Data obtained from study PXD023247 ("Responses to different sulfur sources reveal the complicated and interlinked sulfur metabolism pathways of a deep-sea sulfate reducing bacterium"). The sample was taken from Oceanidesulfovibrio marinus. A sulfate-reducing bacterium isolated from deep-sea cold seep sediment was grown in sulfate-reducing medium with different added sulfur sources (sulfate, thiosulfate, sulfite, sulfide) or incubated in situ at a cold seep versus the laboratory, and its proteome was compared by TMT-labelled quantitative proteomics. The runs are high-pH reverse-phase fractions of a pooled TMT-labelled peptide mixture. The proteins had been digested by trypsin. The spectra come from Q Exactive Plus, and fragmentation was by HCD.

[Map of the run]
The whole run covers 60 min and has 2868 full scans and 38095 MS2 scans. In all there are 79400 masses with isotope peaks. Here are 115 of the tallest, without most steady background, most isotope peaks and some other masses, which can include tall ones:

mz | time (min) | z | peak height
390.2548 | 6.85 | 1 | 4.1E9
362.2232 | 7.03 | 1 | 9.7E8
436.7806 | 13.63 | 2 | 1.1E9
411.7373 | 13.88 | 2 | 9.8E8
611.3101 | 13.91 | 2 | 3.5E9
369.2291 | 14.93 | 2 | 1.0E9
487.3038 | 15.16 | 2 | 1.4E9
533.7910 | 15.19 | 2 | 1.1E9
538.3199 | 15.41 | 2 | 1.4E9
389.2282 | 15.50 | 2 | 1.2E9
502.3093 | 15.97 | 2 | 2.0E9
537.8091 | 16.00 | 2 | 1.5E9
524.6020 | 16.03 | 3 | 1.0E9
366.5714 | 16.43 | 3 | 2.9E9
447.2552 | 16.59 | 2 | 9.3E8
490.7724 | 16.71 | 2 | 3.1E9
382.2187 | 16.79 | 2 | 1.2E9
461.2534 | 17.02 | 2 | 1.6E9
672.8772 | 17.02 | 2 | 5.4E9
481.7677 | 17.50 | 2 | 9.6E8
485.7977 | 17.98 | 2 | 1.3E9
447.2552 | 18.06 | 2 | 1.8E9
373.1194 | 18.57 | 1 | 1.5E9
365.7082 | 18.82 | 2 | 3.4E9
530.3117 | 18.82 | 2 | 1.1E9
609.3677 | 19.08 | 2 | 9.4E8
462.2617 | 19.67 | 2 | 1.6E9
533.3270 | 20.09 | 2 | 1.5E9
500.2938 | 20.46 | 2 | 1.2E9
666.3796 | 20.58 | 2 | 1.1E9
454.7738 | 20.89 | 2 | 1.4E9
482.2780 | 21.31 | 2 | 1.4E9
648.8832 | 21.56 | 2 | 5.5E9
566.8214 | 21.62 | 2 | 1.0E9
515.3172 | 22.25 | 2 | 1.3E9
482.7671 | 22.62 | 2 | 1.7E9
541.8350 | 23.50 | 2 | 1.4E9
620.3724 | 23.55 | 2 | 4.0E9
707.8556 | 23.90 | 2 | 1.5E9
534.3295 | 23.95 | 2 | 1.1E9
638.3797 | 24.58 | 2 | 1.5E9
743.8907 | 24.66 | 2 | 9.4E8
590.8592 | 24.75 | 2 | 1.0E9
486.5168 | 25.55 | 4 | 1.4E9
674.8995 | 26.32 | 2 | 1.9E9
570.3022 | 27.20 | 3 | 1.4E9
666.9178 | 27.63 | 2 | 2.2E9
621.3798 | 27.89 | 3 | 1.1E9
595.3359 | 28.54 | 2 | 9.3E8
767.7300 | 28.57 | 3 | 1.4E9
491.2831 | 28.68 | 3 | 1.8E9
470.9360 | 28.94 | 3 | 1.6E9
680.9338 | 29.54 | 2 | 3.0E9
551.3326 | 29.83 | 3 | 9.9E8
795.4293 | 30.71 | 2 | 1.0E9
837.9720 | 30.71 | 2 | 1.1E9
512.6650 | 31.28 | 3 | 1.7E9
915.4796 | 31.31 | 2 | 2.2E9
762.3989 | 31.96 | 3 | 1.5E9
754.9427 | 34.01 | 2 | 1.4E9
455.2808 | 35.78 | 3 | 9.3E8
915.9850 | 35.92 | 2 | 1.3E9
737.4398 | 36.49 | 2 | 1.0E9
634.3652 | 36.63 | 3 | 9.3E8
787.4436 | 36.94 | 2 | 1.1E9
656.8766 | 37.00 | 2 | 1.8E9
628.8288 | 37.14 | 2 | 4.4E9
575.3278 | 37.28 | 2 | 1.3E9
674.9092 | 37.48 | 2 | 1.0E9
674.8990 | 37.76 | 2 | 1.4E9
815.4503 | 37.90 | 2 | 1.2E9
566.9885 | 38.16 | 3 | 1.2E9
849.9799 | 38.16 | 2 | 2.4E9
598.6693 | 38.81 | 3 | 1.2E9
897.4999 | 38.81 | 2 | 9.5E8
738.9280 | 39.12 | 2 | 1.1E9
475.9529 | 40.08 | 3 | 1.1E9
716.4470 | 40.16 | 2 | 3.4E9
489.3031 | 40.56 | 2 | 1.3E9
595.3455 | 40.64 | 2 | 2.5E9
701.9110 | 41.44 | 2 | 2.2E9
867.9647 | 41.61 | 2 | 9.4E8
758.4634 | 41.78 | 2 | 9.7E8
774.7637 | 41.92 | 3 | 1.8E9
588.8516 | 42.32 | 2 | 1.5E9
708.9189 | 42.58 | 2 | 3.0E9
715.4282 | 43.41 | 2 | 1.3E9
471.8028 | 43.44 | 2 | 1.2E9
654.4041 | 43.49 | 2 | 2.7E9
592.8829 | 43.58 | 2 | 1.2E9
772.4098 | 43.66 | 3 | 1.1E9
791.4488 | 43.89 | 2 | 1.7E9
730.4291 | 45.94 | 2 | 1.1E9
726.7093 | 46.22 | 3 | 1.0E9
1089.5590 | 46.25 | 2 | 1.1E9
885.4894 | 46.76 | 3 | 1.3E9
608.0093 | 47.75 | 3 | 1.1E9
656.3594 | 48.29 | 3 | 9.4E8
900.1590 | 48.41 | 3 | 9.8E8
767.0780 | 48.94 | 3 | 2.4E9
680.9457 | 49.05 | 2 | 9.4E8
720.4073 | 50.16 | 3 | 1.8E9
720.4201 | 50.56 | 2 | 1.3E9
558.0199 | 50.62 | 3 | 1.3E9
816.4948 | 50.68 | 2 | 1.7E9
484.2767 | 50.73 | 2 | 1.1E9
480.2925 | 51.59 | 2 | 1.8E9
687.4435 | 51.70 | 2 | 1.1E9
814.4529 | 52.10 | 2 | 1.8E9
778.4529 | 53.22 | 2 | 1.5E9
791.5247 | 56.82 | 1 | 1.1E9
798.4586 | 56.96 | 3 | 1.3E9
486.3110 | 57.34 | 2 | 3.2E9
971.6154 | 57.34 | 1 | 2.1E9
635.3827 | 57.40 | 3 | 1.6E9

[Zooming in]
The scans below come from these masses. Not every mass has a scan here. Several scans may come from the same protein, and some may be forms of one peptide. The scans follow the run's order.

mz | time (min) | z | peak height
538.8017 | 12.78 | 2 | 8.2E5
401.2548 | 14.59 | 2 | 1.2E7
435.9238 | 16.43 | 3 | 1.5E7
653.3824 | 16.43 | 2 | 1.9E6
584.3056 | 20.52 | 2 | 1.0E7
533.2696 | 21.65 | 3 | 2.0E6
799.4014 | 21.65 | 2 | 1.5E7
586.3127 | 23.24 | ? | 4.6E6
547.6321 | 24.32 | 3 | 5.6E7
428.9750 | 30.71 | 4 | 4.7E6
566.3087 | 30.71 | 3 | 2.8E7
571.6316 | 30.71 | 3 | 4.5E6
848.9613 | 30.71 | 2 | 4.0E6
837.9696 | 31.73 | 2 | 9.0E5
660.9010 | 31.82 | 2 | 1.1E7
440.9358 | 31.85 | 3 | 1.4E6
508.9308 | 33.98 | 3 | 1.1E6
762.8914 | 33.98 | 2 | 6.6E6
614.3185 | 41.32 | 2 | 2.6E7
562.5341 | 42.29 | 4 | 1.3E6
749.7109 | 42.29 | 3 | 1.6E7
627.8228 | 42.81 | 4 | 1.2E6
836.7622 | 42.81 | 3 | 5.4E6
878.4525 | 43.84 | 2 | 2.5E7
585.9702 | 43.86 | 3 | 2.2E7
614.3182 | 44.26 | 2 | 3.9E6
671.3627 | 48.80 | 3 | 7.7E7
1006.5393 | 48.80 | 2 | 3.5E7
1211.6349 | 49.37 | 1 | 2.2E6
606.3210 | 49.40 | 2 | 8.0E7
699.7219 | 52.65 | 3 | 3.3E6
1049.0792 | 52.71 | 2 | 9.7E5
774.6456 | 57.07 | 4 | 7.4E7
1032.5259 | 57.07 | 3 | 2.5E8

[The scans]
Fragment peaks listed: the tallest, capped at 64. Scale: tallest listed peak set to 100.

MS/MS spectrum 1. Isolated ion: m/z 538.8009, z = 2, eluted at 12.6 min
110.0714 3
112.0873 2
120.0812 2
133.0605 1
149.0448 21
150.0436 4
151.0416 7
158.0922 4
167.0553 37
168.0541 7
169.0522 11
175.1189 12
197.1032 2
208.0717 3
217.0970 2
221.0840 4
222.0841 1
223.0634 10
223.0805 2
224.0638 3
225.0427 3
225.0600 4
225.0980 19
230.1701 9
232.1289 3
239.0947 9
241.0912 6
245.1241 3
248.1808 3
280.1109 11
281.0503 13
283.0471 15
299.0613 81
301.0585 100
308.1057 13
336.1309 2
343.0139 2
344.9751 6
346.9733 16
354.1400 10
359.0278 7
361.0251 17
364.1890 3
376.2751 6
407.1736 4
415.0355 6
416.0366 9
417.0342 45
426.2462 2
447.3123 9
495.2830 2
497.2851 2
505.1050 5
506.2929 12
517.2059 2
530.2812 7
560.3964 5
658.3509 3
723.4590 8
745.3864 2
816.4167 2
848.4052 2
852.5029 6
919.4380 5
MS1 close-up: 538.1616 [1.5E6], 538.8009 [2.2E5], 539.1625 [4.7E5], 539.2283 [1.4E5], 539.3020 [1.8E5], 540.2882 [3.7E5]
Rank 1: SHEYLAK(+229.16)
Probability correct: 90%
Fragment matches:
376.28 y1
447.31 y2
560.40 y3
723.46 y4
852.50 y5
495.28 y6 2+
225.10 b2
354.14 b3
517.21 b4
336.13 b3-H2O
197.10 a2
530.28 parent-NH3 2+
110.07 imm. H
230.17 cleaved tag

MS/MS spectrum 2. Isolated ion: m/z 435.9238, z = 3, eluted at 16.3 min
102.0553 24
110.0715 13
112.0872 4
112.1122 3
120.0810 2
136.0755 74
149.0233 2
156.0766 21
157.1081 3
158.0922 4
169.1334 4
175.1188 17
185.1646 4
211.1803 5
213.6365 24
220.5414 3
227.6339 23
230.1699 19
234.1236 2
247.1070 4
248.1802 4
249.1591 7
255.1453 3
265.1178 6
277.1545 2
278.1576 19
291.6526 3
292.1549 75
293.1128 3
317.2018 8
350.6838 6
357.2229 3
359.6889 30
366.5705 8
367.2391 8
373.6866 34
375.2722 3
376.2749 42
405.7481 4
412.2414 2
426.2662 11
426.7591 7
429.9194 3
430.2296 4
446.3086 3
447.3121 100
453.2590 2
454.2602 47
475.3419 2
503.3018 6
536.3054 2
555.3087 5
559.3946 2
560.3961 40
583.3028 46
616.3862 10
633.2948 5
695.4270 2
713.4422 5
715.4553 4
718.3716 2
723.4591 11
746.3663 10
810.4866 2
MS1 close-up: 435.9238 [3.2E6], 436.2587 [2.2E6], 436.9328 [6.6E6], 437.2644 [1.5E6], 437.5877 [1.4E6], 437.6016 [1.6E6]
Compared with scan 1, this peptide measures about 229.16 Da heavier. The peaks in common include that scan's y1, y2, y3 and y4. Shifted by that mass: that scan's b2 to 454.26, b3 to 583.30, b4 to 746.37.
Rank 1: (+229.16)-SHEYLAK(+229.16)
Probability correct: 99%
Fragment matches:
376.27 y1
447.31 y2
560.40 y3
723.46 y4
426.76 y5 2+
317.20 b1
454.26 b2
227.63 b2 2+
583.30 b3
292.15 b3 2+
746.37 b4
373.69 b4 2+
430.23 b5 2+
426.27 a2
555.31 a3
718.37 a4
429.92 parent-H2O 3+
249.16 YL-CO internal
265.12 EY-CO internal
277.15 YL internal
293.11 EY internal
102.06 imm. E
110.07 imm. H
136.08 imm. Y
230.17 cleaved tag

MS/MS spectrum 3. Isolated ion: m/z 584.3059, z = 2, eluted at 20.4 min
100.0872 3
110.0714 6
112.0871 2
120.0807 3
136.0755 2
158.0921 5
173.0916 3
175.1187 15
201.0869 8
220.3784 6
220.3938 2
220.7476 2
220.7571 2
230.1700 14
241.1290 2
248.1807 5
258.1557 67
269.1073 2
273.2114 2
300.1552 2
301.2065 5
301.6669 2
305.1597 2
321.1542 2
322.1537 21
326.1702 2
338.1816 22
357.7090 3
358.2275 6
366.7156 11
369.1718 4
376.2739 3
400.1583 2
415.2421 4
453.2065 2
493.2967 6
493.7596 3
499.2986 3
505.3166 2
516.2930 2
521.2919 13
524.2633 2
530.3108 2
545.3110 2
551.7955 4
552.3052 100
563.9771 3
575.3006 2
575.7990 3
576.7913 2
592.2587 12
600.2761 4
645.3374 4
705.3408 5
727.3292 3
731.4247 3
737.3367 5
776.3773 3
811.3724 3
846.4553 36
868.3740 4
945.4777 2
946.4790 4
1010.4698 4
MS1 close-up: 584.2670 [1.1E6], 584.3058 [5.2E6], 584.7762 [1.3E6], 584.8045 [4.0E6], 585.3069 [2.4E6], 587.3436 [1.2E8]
Rank 1: (+229.16)-AGYPLDM(+15.99)R
Probability correct: 99%
Fragment matches:
175.12 y1
322.15 y2
301.21 b1
358.23 b2
521.29 b3
731.42 b5
846.46 b6
158.09 y1-NH3
258.16 y2-CH4SO
273.21 a1
493.30 a3
552.31 parent-CH4SO 2+
575.30 parent-H2O 2+
326.17 PLD internal
112.09 imm. R-NH3
136.08 imm. Y
230.17 cleaved tag
575.80 parent-H2O 2+ isotope

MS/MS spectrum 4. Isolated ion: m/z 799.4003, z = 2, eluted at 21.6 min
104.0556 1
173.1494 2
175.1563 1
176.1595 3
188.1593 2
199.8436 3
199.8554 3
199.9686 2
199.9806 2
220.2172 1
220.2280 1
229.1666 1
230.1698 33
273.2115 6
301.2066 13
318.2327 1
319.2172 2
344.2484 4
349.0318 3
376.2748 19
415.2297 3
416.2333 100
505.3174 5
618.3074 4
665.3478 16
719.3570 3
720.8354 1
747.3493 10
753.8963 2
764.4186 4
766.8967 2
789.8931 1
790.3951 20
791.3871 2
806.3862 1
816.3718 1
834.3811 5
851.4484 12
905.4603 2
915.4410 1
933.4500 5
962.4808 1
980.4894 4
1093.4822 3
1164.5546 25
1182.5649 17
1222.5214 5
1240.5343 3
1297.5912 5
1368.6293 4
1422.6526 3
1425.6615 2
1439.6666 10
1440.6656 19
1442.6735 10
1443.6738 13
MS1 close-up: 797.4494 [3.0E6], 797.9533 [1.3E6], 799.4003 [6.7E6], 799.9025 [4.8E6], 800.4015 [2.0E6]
Rank 1: (+229.16)-ADW(+15.99)ESVC(+57.02)EK(+229.16)
Probability correct: 90%
Fragment matches:
376.27 y1
505.32 y2
665.35 y3
764.42 y4
851.45 y5
980.49 y6
1182.56 y7
1297.59 y8
301.21 b1
416.23 b2
618.31 b3
747.35 b4
834.38 b5
933.45 b6
1093.48 b7
1222.52 b8
962.48 y6-H2O
1164.55 y7-H2O
816.37 b5-H2O
915.44 b6-H2O
273.21 a1
719.36 a4
806.39 a5
905.46 a6
790.40 parent-H2O 2+
230.17 cleaved tag

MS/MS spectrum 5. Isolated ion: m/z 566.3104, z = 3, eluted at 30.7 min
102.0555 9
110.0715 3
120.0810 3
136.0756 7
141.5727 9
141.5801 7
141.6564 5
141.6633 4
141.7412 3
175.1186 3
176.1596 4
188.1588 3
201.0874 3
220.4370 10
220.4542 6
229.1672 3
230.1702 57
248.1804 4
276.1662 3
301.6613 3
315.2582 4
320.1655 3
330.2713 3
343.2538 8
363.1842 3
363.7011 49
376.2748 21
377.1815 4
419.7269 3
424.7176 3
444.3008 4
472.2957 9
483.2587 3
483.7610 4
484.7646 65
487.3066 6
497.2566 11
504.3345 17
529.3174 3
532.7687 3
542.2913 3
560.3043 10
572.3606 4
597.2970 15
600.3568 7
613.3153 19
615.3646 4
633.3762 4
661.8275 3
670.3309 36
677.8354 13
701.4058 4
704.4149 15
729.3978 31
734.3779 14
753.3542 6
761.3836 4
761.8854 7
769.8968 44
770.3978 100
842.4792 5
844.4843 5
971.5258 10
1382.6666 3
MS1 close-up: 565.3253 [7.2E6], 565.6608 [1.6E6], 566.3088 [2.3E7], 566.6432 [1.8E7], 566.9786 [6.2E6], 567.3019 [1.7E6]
Rank 1: (+229.16)-LEGAELEAEQK(+229.16) plus a sodium ion in place of a proton (+21.982 Da), site not determined
Probability correct: 90%
Fragment matches:
376.27 y1
504.33 y2
633.38 y3
704.41 y4
484.76 y6 2+
613.32 y9 2+
677.84 y10 2+
343.25 b1
472.30 b2
529.32 b3
600.36 b4
729.40 b5
842.48 b6
487.31 y2-NH3
615.36 y3-H2O
315.26 a1
444.30 a2
572.36 a4
701.41 a5
560.30 parent-H2O 3+
102.06 imm. E
230.17 cleaved tag

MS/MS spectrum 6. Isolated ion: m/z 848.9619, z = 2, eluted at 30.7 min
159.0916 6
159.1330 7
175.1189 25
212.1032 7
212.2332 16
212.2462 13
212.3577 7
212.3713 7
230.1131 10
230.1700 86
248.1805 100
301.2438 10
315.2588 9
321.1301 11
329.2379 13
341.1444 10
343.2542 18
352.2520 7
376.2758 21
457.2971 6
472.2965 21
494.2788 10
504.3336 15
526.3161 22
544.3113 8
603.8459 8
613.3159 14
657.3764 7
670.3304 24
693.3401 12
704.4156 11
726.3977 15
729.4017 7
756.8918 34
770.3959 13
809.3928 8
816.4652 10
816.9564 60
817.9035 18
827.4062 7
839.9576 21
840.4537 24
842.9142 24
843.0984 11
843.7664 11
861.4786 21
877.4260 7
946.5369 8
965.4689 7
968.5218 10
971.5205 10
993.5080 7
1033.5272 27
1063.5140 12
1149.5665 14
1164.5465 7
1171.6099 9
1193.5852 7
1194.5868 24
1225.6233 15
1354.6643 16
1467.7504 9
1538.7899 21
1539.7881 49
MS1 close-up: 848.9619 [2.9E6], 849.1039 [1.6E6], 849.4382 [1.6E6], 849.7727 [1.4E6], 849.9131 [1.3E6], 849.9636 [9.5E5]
The same neutral mass as scan 5, in a different charge state and at about the same time. A modification may sit on another residue here, which would move the fragments between the two sites. Shared peaks include scan 5's b1, b2, b5, y1, y2 and y9 2+.
Rank 1: (+229.16)-LEGAELEAEQK(+229.16) + a sodium ion in place of a proton (+21.982 Da) (site open)
Probability correct: 90%
Fragment matches:
376.28 y1
504.33 y2
726.40 y4
968.52 y6
1225.62 y9
613.32 y9 2+
1354.66 y10
343.25 b1
472.30 b2
729.40 b5
971.52 b7
1193.59 b9
315.26 a1
839.96 parent-H2O 2+
840.45 parent-NH3 2+
230.17 cleaved tag

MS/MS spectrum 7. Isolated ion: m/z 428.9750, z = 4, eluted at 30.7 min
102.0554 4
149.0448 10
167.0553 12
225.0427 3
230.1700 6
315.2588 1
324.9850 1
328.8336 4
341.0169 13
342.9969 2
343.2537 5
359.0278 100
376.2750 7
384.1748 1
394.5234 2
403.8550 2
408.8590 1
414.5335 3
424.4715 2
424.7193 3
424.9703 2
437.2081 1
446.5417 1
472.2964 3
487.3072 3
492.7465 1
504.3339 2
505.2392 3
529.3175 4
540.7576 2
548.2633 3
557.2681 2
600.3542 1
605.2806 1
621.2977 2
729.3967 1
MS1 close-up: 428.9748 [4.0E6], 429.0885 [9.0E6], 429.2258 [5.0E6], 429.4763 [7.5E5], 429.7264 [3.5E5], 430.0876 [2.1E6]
Against scan 5, the neutral mass is about 15.96 Da heavier. Recurring here: scan 5's b1, b2, b3, b4, b5, y1 and y2. Moved by the same mass, divided by the ion's charge: scan 5's y6 2+ to 492.75, y9 2+ to 621.30.
Rank 1: (+229.16)-LEGAELEAEQK(+229.16) and a calcium ion in place of two protons (+37.947 Da), position not fixed by the fragments
Probability correct: 90%
Fragment matches:
376.28 y1
504.33 y2
492.75 y6 2+
557.27 y7 2+
621.30 y9 2+
343.25 b1
472.30 b2
529.32 b3
600.35 b4
729.40 b5
487.31 y2-NH3
548.26 y7-H2O 2+
315.26 a1
424.47 parent-H2O 4+
424.72 parent-NH3 4+
102.06 imm. E
230.17 cleaved tag
424.97 parent-NH3 4+ isotope

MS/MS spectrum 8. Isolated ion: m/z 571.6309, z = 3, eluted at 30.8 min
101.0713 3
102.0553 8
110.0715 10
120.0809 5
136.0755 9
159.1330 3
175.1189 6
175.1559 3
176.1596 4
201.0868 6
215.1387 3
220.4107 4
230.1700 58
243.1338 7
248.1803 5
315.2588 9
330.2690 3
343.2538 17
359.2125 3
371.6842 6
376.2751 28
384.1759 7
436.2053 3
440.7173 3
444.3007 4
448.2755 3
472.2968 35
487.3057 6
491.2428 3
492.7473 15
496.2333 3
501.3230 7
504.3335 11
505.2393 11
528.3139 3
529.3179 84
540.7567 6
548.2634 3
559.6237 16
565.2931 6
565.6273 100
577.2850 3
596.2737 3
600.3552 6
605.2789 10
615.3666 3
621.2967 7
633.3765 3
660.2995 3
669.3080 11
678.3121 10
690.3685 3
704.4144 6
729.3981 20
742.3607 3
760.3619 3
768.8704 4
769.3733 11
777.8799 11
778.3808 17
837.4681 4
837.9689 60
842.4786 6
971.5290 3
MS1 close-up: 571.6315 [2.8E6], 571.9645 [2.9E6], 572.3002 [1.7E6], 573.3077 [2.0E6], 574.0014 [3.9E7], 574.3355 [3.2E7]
The same neutral mass and time as scan 7, whose b2, b3, b4, b5, y2, y6 2+ and y9 2+ are here too. So it is probably the same peptide, though this scan can't settle it alone.
Rank 1: no peptide assigned

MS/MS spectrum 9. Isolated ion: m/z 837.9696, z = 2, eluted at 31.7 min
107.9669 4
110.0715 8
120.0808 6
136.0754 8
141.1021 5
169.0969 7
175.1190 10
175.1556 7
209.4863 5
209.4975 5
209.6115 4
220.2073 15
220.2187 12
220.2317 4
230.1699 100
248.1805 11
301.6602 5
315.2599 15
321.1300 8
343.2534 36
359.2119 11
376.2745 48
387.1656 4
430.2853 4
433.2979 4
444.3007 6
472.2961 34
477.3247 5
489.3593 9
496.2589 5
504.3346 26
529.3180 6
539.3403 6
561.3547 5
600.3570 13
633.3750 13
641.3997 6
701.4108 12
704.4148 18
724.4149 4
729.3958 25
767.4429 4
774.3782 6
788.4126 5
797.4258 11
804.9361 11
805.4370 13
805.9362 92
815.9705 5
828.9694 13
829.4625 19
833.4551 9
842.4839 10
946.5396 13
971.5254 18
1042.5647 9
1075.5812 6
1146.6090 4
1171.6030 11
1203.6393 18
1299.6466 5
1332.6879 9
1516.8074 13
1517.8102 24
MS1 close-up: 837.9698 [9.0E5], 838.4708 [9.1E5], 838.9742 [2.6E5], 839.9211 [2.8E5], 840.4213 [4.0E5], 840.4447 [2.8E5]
Relative to scan 6, the neutral mass is about 21.98 Da lighter. Shared peaks include scan 6's b1, b2, b5, b7, y1 and y2. Shifted by that mass: that scan's b9 to 1171.60, y4 to 704.41, y6 to 946.54, y9 to 1203.64, y10 to 1332.69.
Rank 1: (+229.16)-LEGAELEAEQK(+229.16)
Probability correct: 99%
Fragment matches:
376.27 y1
504.33 y2
633.38 y3
704.41 y4
833.46 y5
946.54 y6
1075.58 y7
1146.61 y8
1203.64 y9
1332.69 y10
343.25 b1
472.30 b2
529.32 b3
600.36 b4
729.40 b5
842.48 b6
971.53 b7
1042.56 b8
1171.60 b9
1299.65 b10
315.26 a1
444.30 a2
828.97 parent-H2O 2+
829.46 parent-NH3 2+
230.17 cleaved tag

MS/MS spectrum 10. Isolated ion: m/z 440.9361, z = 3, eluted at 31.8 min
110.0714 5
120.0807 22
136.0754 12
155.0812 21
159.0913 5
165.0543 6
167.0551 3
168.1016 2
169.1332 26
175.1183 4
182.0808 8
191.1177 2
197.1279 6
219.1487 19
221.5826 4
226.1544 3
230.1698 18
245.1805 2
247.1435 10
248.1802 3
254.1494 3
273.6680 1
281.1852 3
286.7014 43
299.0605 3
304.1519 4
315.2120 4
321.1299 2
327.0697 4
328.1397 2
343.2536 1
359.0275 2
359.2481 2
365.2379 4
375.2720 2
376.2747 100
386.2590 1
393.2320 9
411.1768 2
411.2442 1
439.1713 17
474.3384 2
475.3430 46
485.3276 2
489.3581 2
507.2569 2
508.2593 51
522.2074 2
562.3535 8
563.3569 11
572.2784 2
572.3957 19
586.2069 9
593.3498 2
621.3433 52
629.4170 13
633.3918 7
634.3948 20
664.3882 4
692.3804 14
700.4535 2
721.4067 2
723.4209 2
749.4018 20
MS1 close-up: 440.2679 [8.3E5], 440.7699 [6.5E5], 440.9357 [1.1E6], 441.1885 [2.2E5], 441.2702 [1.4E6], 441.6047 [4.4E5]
Rank 1: (+229.16)-YN(+0.98)LAGPVK(+229.16)
Probability correct: 99%
Fragment matches:
376.27 y1
475.34 y2
572.40 y3
286.70 y3 2+
629.42 y4
315.21 y4 2+
700.45 y5
393.23 b1
508.26 b2
621.34 b3
692.38 b4
749.40 b5
359.25 y1-NH3
365.24 a1
593.35 a3
664.39 a4
721.41 a5
155.08 GP internal
169.13 PV-CO internal
197.13 PV internal
254.15 GPV internal
136.08 imm. Y
230.17 cleaved tag

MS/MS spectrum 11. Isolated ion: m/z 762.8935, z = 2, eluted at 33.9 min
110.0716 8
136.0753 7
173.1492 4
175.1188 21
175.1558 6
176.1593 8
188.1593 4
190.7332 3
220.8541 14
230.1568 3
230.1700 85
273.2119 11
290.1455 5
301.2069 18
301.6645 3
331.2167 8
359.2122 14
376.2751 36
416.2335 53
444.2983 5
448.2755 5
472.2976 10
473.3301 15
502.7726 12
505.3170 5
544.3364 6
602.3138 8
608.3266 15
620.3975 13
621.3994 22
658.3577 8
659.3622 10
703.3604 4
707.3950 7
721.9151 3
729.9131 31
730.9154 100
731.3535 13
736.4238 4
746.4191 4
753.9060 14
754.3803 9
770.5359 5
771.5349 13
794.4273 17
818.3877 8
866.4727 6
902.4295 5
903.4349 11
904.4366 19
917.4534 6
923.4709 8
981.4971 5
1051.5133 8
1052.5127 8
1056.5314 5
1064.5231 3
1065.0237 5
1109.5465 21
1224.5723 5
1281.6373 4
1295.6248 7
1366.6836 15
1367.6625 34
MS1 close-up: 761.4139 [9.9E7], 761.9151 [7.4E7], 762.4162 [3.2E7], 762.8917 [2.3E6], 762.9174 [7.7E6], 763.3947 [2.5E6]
Compared with scan 4, this peptide measures about 73.01 Da lighter. Shared peaks include scan 4's b1, b2, y1 and y2. Shifted by that mass: scan 4's y7 to 1109.55, y8 to 1224.57.
Rank 1: (+229.16)-ADWESVCEK(+229.16)
Probability correct: 99%
Fragment matches:
376.28 y1
505.32 y2
608.33 y3
707.40 y4
794.43 y5
923.47 y6
1109.55 y7
1224.57 y8
301.21 b1
416.23 b2
602.31 b3
731.35 b4
818.39 b5
917.45 b6
273.21 a1
703.36 a4
754.38 parent-NH3 2+
230.17 cleaved tag

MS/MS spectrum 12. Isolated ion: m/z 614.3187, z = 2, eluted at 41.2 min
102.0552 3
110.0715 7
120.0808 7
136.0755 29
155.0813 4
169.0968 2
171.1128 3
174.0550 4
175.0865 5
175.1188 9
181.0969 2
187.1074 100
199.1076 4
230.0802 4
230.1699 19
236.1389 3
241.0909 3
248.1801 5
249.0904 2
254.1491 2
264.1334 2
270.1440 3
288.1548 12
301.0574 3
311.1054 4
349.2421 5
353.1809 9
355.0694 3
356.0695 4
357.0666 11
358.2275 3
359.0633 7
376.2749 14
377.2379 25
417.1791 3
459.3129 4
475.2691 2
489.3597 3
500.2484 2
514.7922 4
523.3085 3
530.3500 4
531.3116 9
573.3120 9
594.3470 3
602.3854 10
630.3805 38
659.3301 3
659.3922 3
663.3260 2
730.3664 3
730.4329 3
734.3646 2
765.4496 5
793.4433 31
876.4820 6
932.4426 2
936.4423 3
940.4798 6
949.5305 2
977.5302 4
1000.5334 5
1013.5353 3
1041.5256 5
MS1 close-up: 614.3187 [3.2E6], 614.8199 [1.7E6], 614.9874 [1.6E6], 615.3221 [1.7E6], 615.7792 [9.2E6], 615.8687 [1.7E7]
Rank 1: (+229.16)-FPGVYM(+15.99)TPA
Probability correct: 99%
Fragment matches:
187.11 y2
288.15 y3
377.24 b1
531.31 b3
630.38 b4
793.44 b5
940.48 b6
1041.53 b7
169.10 y2-H2O
270.14 y3-H2O
417.18 y4-H2O
876.48 b6-CH4SO
977.53 b7-CH4SO
349.24 a1
602.39 a4
765.45 a5
1013.54 a7
155.08 PG internal
171.11 TP-CO internal
181.10 TP-H2O internal
199.11 TP internal
249.09 M(+15.99)T internal
254.15 PGV internal
311.11 YM(+15.99) internal
120.08 imm. F
136.08 imm. Y
230.17 cleaved tag

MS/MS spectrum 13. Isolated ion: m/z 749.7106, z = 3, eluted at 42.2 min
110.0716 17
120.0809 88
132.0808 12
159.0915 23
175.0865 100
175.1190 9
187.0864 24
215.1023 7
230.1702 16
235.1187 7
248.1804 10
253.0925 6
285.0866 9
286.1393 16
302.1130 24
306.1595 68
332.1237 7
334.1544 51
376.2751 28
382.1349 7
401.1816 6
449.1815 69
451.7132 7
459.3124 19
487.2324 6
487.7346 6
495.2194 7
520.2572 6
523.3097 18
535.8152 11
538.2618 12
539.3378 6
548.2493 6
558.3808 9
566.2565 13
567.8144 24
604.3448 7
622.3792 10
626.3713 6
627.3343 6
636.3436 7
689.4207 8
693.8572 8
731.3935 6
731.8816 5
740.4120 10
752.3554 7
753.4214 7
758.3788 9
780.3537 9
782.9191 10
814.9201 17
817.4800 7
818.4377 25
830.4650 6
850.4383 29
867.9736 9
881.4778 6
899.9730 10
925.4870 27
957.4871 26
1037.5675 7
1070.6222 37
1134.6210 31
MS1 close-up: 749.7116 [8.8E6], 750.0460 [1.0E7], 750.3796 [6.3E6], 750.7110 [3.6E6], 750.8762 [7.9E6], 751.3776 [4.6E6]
Rank 1: FWDVALEDHPGVQMVM(+15.99)K(+229.16)
Probability correct: 99%
Fragment matches:
376.28 y1
523.31 y2
622.38 y3
753.42 y4
881.48 y5
1037.57 y7
1134.62 y8
567.81 y8 2+
636.34 y9 2+
693.86 y10 2+
758.38 y11 2+
814.92 y12 2+
850.44 y13 2+
899.97 y14 2+
957.49 y15 2+
334.15 b2
449.18 b3
548.25 b4
459.31 y2-CH4SO
558.38 y3-CH4SO
689.42 y4-CH4SO
817.48 y5-CH4SO
1070.62 y8-CH4SO
535.82 y8-CH4SO 2+
604.34 y9-CH4SO 2+
782.92 y12-CH4SO 2+
818.44 y13-CH4SO 2+
867.97 y14-CH4SO 2+
925.49 y15-CH4SO 2+
306.16 a2
520.26 a4
215.10 DV internal
235.12 HP internal
253.09 DH internal
286.14 DVA internal
302.11 WD internal
382.13 EDH internal
401.18 WDV internal
495.22 LEDH internal
110.07 imm. H
120.08 imm. F
159.09 imm. W
230.17 cleaved tag

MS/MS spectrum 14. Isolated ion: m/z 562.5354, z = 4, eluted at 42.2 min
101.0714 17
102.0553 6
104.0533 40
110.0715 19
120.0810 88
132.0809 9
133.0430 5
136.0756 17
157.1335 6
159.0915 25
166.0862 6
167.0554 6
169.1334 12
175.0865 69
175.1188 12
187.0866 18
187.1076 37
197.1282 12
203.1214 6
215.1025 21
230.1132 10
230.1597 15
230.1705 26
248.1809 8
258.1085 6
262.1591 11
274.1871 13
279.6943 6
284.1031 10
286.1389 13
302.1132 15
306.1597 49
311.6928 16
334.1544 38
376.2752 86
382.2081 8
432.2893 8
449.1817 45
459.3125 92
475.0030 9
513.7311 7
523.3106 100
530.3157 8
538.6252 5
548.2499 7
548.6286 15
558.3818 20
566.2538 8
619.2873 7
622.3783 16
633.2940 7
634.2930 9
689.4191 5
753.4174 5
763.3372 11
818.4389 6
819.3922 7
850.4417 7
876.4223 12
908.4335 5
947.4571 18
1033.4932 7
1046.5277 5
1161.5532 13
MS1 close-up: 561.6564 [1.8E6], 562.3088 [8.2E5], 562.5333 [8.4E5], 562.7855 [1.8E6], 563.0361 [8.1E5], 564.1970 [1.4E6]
Same neutral mass as scan 13, in a different charge state and at about the same time. The peaks in common include scan 13's b2, b3, b4, y1, y2, y3, y4 and y13 2+.
Rank 1: FWDVALEDHPGVQMVM(+15.99)K(+229.16)
Probability correct: 99%
Fragment matches:
376.28 y1
523.31 y2
262.16 y2 2+
622.38 y3
311.69 y3 2+
753.42 y4
850.44 y13 2+
334.15 b2
449.18 b3
548.25 b4
619.29 b5
634.29 b11 2+
459.31 y2-CH4SO
230.16 y2-CH4SO 2+
558.38 y3-CH4SO
279.69 y3-CH4SO 2+
689.42 y4-CH4SO
818.44 y13-CH4SO 2+
306.16 a2
187.11 DV-CO internal
215.10 DV internal
286.14 DVA internal
302.11 WD internal
382.21 PGVQ internal
101.07 imm. Q
102.06 imm. E
104.05 imm. M
110.07 imm. H
120.08 imm. F
159.09 imm. W
230.17 cleaved tag

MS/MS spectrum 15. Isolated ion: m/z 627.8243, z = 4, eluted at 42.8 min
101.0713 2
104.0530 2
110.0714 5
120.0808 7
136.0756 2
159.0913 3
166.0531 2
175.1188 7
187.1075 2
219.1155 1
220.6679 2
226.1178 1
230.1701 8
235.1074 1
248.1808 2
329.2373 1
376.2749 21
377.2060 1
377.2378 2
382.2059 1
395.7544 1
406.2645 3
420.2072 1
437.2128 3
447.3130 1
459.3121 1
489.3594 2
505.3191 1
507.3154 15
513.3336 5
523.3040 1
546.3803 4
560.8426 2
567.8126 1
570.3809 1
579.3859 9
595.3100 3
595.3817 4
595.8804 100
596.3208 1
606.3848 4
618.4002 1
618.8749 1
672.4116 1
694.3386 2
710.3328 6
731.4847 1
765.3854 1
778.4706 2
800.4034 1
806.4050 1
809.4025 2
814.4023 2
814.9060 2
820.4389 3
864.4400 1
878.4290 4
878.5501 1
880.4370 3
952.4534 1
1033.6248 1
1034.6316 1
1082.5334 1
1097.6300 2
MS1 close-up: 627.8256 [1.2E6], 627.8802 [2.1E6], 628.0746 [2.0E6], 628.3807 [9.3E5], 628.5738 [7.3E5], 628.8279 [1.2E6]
Compared with scan 14, the neutral mass is about 261.16 Da heavier. Recurring here: that scan's y1. Moved by the same mass: scan 14's b2 to 595.31, b3 to 710.33, b4 to 809.40, b5 to 880.44.
Rank 1: (+229.16)-FW(+31.99)DVALEDHPGVQM(+15.99)VMK(+229.16)
Probability correct: 90%
Fragment matches:
376.27 y1
507.32 y2
606.38 y3
567.81 y8 2+
377.24 b1
595.31 b2
710.33 b3
809.40 b4
880.44 b5
814.40 b12 2+
878.43 b13 2+
806.41 y12-NH3 2+
382.21 PGVQ internal
101.07 imm. Q
104.05 imm. M
110.07 imm. H
120.08 imm. F
159.09 imm. W
230.17 cleaved tag
814.91 b12 2+ isotope

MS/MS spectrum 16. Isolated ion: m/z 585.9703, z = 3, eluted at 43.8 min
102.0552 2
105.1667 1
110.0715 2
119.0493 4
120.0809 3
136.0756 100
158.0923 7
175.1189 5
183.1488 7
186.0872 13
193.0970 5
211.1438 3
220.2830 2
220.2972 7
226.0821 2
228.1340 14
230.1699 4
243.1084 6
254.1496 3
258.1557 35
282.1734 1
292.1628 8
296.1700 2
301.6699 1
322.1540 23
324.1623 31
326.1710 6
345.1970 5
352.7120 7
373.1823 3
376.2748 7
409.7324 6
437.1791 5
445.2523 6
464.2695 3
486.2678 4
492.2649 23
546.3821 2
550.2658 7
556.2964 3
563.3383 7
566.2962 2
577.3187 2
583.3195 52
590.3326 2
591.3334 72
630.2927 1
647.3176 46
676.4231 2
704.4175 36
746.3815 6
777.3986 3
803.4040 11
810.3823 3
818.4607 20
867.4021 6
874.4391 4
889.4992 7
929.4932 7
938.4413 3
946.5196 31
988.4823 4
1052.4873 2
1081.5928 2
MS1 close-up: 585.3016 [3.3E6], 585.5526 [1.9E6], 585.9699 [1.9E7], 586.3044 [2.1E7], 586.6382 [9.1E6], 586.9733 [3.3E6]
Against scan 3, the neutral mass is about 588.29 Da heavier. The peaks in common include scan 3's y1 and y2. Shifted by that mass: that scan's b1 to 889.50 (b6 here), b2 to 946.52 (b7 here).
Rank 1: (+229.16)-DFVINAGYPLDM(+15.99)R
Probability correct: 99%
Fragment matches:
175.12 y1
322.15 y2
437.18 y3
550.27 y4
647.32 y5
324.16 y5 2+
810.38 y6
867.40 y7
938.44 y8
1052.49 y9
345.20 b1
492.26 b2
591.33 b3
704.42 b4
818.46 b5
889.50 b6
946.52 b7
158.09 y1-NH3
258.16 y2-CH4SO
373.18 y3-CH4SO
486.27 y4-CH4SO
583.32 y5-CH4SO
630.29 y5-NH3
292.16 y5-CH4SO 2+
746.38 y6-CH4SO
803.40 y7-CH4SO
874.44 y8-CH4SO
988.48 y9-CH4SO
929.49 b7-NH3
464.27 a2
563.34 a3
676.42 a4
183.15 PL-CO internal
186.09 NA internal
211.14 PL internal
228.13 IN internal
243.11 NAG internal
326.17 PLD internal
120.08 imm. F
136.08 imm. Y
230.17 cleaved tag

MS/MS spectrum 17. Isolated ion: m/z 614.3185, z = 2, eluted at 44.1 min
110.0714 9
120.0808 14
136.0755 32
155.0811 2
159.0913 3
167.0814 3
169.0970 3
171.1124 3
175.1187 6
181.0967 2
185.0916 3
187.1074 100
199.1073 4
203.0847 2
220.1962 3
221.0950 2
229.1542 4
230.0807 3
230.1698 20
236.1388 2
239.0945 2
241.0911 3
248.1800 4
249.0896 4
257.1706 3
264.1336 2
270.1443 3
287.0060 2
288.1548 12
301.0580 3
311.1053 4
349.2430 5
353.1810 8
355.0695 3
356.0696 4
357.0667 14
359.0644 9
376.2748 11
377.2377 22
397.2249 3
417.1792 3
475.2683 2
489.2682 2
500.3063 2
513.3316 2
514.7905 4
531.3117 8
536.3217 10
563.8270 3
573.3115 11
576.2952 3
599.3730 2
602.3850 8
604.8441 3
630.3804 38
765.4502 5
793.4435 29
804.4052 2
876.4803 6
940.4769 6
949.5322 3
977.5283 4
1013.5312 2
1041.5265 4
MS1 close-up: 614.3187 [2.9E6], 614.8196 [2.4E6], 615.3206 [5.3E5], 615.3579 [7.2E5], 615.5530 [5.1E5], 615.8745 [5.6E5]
Same precursor as scan 12, but 3 min later. The peaks in common include that scan's b1, b3, b4, b5, b6, b7, y2 and y3.
Rank 1: (+229.16)-FPGVYM(+15.99)TPA
Probability correct: 99%
Fragment matches:
187.11 y2
288.15 y3
377.24 b1
531.31 b3
630.38 b4
793.44 b5
940.48 b6
1041.53 b7
169.10 y2-H2O
270.14 y3-H2O
417.18 y4-H2O
876.48 b6-CH4SO
977.53 b7-CH4SO
349.24 a1
602.39 a4
765.45 a5
1013.53 a7
155.08 PG internal
171.11 TP-CO internal
181.10 TP-H2O internal
199.11 TP internal
221.10 M(+15.99)T-CO internal
249.09 M(+15.99)T internal
311.11 YM(+15.99) internal
120.08 imm. F
136.08 imm. Y
230.17 cleaved tag

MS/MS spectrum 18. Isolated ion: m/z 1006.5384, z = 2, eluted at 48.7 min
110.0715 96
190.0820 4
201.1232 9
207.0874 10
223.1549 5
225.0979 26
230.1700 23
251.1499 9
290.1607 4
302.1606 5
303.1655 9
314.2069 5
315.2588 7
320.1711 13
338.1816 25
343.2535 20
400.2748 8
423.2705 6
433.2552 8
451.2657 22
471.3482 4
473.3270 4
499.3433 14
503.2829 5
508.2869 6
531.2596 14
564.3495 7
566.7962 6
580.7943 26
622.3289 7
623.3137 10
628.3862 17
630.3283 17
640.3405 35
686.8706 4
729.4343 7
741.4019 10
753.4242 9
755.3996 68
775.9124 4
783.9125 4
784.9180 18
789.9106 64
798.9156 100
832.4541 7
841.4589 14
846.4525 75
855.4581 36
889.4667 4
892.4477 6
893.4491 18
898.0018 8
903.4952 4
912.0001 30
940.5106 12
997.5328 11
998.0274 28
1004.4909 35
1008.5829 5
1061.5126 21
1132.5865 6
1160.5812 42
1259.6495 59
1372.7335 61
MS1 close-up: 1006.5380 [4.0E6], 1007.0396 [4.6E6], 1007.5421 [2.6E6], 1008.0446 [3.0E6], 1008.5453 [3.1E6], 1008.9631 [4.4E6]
Rank 1: (+229.16)-LGVETC(+57.02)DGVVIHSLIGN
Probability correct: 99%
Fragment matches:
190.08 y2
303.17 y3
503.28 y5
640.34 y6
753.42 y7
1008.58 y10
343.25 b1
400.27 b2
499.34 b3
628.39 b4
729.43 b5
889.47 b6
1004.49 b7
1061.51 b8
1160.58 b9
1259.65 b10
1372.73 b11
755.40 b12 2+
798.92 b13 2+
855.46 b14 2+
912.00 b15 2+
940.51 b16 2+
622.33 y6-H2O
623.31 y6-NH3
789.91 b13-H2O 2+
846.45 b14-H2O 2+
315.26 a1
471.35 a3
1132.59 a9
997.53 parent-H2O 2+
998.03 parent-NH3 2+
201.12 SL internal
207.09 HS-H2O internal
223.15 IH-CO internal
225.10 HS internal
251.15 IH internal
314.21 SLI internal
320.17 IHS-H2O internal
338.18 IHS internal
451.27 IHSL internal
110.07 imm. H
230.17 cleaved tag

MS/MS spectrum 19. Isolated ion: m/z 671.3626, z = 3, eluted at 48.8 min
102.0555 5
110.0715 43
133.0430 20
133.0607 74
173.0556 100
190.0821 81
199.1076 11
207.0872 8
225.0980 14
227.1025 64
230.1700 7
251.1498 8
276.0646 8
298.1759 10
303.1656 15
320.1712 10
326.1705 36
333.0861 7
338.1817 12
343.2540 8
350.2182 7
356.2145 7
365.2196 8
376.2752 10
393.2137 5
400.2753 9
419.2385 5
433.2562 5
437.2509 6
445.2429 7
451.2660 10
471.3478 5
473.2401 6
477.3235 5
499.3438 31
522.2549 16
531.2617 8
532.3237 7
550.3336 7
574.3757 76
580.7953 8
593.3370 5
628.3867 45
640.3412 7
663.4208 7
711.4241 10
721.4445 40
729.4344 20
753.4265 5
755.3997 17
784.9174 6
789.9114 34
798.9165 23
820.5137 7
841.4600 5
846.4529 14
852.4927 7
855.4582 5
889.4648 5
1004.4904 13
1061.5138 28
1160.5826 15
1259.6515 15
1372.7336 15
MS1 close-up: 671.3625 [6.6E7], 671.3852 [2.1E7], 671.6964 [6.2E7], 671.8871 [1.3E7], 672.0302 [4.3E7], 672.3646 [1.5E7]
The same neutral mass as scan 18, in a different charge state and at about the same time. Shared peaks include that scan's b11, b12 2+, b13 2+, b14 2+, y2, y3, y6 and y7.
Rank 1: (+229.16)-LGVETC(+57.02)DGVVIHSLIGN
Probability correct: 99%
Fragment matches:
133.06 y1
190.08 y2
303.17 y3
640.34 y6
753.43 y7
852.49 y8
343.25 b1
400.28 b2
499.34 b3
628.39 b4
729.43 b5
889.46 b6
1004.49 b7
1061.51 b8
1160.58 b9
1259.65 b10
1372.73 b11
755.40 b12 2+
798.92 b13 2+
855.46 b14 2+
173.06 y2-NH3
711.42 b5-H2O
789.91 b13-H2O 2+
846.45 b14-H2O 2+
471.35 a3
207.09 HS-H2O internal
225.10 HS internal
251.15 IH internal
276.06 C(+57.02)D internal
320.17 IHS-H2O internal
333.09 C(+57.02)DG internal
338.18 IHS internal
350.22 VIH internal
437.25 VIHS internal
451.27 IHSL internal
102.06 imm. E
110.07 imm. H
133.04 imm. C(cam)
230.17 cleaved tag

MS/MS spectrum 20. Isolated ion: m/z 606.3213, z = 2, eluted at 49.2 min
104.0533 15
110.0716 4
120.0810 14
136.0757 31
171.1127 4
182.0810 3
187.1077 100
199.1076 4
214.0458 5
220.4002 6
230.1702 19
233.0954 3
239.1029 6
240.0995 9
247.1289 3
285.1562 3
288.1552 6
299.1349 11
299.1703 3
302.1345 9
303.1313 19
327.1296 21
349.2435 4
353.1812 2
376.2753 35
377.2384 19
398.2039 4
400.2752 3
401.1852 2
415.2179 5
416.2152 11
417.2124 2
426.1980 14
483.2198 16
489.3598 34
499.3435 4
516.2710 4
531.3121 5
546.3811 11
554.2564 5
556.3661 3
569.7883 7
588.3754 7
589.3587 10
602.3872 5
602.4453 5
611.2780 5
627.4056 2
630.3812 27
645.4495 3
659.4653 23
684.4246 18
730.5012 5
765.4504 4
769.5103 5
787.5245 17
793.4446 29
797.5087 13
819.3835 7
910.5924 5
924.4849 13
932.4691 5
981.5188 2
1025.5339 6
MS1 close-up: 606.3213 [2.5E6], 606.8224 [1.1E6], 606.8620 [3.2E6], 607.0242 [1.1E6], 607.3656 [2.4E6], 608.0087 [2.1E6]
Compared with scan 17, this peptide measures about 15.99 Da lighter. The peaks in common include scan 17's b1, b3, b4, b5, y2 and y3. Shifted by that mass: that scan's b6 to 924.48, b7 to 1025.53.
Rank 1: (+229.16)-FPGVYMTPA
Probability correct: 99%
Fragment matches:
187.11 y2
288.16 y3
377.24 b1
531.31 b3
630.38 b4
793.44 b5
924.48 b6
1025.53 b7
401.19 y4-H2O
349.24 a1
602.39 a4
765.45 a5
417.21 PGVY internal
104.05 imm. M
120.08 imm. F
136.08 imm. Y
230.17 cleaved tag

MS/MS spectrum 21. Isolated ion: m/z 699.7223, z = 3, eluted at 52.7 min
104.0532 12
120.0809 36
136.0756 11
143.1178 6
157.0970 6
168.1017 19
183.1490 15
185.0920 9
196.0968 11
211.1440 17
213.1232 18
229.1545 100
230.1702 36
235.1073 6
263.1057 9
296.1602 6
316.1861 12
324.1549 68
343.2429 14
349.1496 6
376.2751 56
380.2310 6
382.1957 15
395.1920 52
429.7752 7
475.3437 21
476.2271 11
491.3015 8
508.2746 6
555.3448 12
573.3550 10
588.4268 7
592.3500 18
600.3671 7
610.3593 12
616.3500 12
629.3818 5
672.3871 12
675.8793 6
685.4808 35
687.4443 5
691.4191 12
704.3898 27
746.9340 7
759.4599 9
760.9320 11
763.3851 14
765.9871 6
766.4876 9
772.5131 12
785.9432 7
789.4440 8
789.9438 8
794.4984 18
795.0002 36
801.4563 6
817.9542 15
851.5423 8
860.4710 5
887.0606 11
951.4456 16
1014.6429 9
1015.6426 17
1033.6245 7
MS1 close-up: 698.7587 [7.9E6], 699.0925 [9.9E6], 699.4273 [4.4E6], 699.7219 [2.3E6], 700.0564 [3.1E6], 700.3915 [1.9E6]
Rank 1: (+229.16)-VK(+229.16)GDTIM(+15.99)MGIGGFSPL
Probability correct: 95%
Fragment matches:
229.15 y2
316.19 y3
429.78 b4 2+
610.36 b7 2+
675.88 b8 2+
704.39 b9 2+
760.93 b10 2+
789.44 b11 2+
817.95 b12 2+
211.14 y2-H2O
349.15 GGFS internal
104.05 imm. M
120.08 imm. F
230.17 cleaved tag
789.94 b11 2+ isotope

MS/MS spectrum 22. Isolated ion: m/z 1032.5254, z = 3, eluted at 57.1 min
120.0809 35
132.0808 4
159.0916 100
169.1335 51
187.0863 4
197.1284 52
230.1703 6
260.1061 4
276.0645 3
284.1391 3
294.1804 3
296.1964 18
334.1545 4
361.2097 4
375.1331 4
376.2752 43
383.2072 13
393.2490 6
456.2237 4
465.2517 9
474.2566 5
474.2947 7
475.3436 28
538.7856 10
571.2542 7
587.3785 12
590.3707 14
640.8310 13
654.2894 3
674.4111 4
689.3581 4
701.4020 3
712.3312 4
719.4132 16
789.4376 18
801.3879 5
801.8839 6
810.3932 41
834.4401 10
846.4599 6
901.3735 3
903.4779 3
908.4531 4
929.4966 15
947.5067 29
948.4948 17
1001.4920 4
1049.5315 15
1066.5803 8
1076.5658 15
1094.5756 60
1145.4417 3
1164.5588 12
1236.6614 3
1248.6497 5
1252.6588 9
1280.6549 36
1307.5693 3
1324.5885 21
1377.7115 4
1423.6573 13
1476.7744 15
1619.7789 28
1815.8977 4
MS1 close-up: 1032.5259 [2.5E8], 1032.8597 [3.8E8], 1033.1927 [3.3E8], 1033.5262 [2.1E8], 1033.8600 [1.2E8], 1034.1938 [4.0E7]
Rank 1: (+229.16)-MLLSDGTFWPVPVVC(+57.02)DTNDEDVK(+229.16)
Probability correct: 99%
Fragment matches:
376.28 y1
475.34 y2
590.37 y3
719.41 y4
834.44 y5
1049.53 y7
1164.56 y8
1324.59 y9
1423.66 y10
712.33 y10 2+
1619.78 y12
810.39 y12 2+
1815.90 y14
908.45 y14 2+
1001.49 y15 2+
361.21 b1
474.29 b2
587.38 b3
674.41 b4
789.44 b5
846.46 b6
947.51 b7
1094.58 b8
1280.65 b9
1377.71 b10
1476.77 b11
701.40 y4-H2O
1307.57 y9-NH3
654.29 y9-NH3 2+
801.39 y12-H2O 2+
801.88 y12-NH3 2+
929.50 b7-H2O
1076.57 b8-H2O
1066.58 a8
1252.66 a9
169.13 PV-CO internal
197.13 PV internal
260.11 VC(+57.02) internal
276.06 C(+57.02)D internal
284.14 WP internal
294.18 PVP internal
296.20 VPV internal
334.15 FW internal
375.13 VC(+57.02)D internal
383.21 WPV internal
393.25 PVPV internal
456.22 PVVC(+57.02) internal
571.25 PVVC(+57.02)D internal
120.08 imm. F
159.09 imm. W
230.17 cleaved tag

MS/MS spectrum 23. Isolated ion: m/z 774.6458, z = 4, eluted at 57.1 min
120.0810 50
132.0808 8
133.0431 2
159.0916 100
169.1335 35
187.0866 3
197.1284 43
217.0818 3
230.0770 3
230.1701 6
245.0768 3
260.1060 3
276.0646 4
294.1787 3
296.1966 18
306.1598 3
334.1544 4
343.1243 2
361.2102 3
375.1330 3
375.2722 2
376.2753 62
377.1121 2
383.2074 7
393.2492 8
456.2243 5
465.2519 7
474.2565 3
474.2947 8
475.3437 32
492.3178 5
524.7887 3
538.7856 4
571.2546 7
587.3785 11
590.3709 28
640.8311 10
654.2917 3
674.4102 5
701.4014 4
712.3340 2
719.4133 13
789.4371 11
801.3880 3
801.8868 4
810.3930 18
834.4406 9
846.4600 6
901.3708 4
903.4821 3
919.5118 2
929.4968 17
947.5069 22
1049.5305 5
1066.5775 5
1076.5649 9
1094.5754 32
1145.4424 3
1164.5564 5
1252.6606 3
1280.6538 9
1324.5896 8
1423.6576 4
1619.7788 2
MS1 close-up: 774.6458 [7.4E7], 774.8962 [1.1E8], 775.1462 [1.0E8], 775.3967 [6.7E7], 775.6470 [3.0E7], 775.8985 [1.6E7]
Same neutral mass as scan 22, at another charge and at about the same time. The peaks in common include that scan's y5, y7, y8, y9, y10, y10 2+, y12 and y12 2+.
Rank 1: (+229.16)-MLLSDGTFWPVPVVC(+57.02)DTNDEDVK(+229.16)
Probability correct: 99%
Fragment matches:
376.28 y1
475.34 y2
590.37 y3
719.41 y4
834.44 y5
1049.53 y7
1164.56 y8
1324.59 y9
1423.66 y10
712.33 y10 2+
1619.78 y12
810.39 y12 2+
361.21 b1
474.29 b2
587.38 b3
674.41 b4
789.44 b5
846.46 b6
947.51 b7
1094.58 b8
1280.65 b9
701.40 y4-H2O
801.39 y12-H2O 2+
801.89 y12-NH3 2+
929.50 b7-H2O
1076.56 b8-H2O
919.51 a7
1066.58 a8
1252.66 a9
169.13 PV-CO internal
197.13 PV internal
217.08 DT internal
230.08 ND internal
245.08 DE internal
260.11 VC(+57.02) internal
276.06 C(+57.02)D internal
294.18 PVP internal
296.20 VPV internal
306.16 FW-CO internal
334.15 FW internal
375.13 VC(+57.02)D internal
377.11 C(+57.02)DT internal
383.21 WPV internal
393.25 PVPV internal
456.22 PVVC(+57.02) internal
492.32 PVPVV internal
571.25 PVVC(+57.02)D internal
120.08 imm. F
133.04 imm. C(cam)
159.09 imm. W
230.17 cleaved tag

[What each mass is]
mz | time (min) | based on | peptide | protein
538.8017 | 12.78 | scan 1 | SHEYLAK(+229.16) | sat
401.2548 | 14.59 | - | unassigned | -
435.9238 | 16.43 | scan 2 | (+229.16)-SHEYLAK(+229.16) | sat
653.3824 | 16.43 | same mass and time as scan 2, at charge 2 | (+229.16)-SHEYLAK(+229.16) | sat
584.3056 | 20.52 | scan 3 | (+229.16)-AGYPLDM(+15.99)R | sat
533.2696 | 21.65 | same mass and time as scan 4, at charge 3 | (+229.16)-ADW(+15.99)ESVC(+57.02)EK(+229.16) | sat
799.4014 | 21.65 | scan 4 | (+229.16)-ADW(+15.99)ESVC(+57.02)EK(+229.16) | sat
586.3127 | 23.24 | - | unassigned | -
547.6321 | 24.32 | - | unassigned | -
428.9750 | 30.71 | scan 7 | (+229.16)-LEGAELEAEQK(+229.16) + a calcium ion in place of two protons (+37.947 Da) (site open) | sat
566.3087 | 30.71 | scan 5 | (+229.16)-LEGAELEAEQK(+229.16) + a sodium ion in place of a proton (+21.982 Da) (site open) | sat
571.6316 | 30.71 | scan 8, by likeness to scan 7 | (+229.16)-LEGAELEAEQK(+229.16) with a calcium ion in place of two protons (+37.947 Da) (unlocalised) | sat
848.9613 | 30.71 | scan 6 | (+229.16)-LEGAELEAEQK(+229.16) with a sodium ion in place of a proton (+21.982 Da) (unlocalised) | sat
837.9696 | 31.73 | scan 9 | (+229.16)-LEGAELEAEQK(+229.16) | sat
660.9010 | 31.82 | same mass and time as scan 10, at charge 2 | (+229.16)-YN(+0.98)LAGPVK(+229.16) | sat
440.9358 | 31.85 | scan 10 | (+229.16)-YN(+0.98)LAGPVK(+229.16) | sat
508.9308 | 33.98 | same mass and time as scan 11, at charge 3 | (+229.16)-ADWESVCEK(+229.16) | sat
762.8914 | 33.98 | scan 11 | (+229.16)-ADWESVCEK(+229.16) | sat
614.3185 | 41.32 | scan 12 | (+229.16)-FPGVYM(+15.99)TPA | sat
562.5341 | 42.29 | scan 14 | FWDVALEDHPGVQMVM(+15.99)K(+229.16) | sat
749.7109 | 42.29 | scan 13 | FWDVALEDHPGVQMVM(+15.99)K(+229.16) | sat
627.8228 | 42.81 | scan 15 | (+229.16)-FW(+31.99)DVALEDHPGVQM(+15.99)VMK(+229.16) | sat
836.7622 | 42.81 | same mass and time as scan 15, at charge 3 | (+229.16)-FW(+31.99)DVALEDHPGVQM(+15.99)VMK(+229.16) | sat
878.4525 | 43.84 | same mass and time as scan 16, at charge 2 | (+229.16)-DFVINAGYPLDM(+15.99)R | sat
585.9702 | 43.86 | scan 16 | (+229.16)-DFVINAGYPLDM(+15.99)R | sat
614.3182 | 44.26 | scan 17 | (+229.16)-FPGVYM(+15.99)TPA | sat
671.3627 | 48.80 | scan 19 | (+229.16)-LGVETC(+57.02)DGVVIHSLIGN | sat
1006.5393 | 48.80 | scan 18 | (+229.16)-LGVETC(+57.02)DGVVIHSLIGN | sat
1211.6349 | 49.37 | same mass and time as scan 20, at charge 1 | (+229.16)-FPGVYMTPA | sat
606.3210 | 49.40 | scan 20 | (+229.16)-FPGVYMTPA | sat
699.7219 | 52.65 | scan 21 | (+229.16)-VK(+229.16)GDTIM(+15.99)MGIGGFSPL | sat
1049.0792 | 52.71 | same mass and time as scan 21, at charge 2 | (+229.16)-VK(+229.16)GDTIM(+15.99)MGIGGFSPL | sat
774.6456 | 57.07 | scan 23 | (+229.16)-MLLSDGTFWPVPVVC(+57.02)DTNDEDVK(+229.16) | sat
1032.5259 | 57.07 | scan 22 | (+229.16)-MLLSDGTFWPVPVVC(+57.02)DTNDEDVK(+229.16) | sat

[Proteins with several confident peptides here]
- Scans 1, 2, 3, 4, 5, 6, 7, 9, 10, 11, 12, 13, 14, 15, 16, 17, 18, 19, 20, 21, 22 and 23: 11 peptides of sulfate adenylyltransferase (sat, A0A6P1ZKR7). These scans cover residues 18-28, 42-57, 64-95, 144-160, 164-171, 182-190, 216-239 and 265-277 of its 428 residues.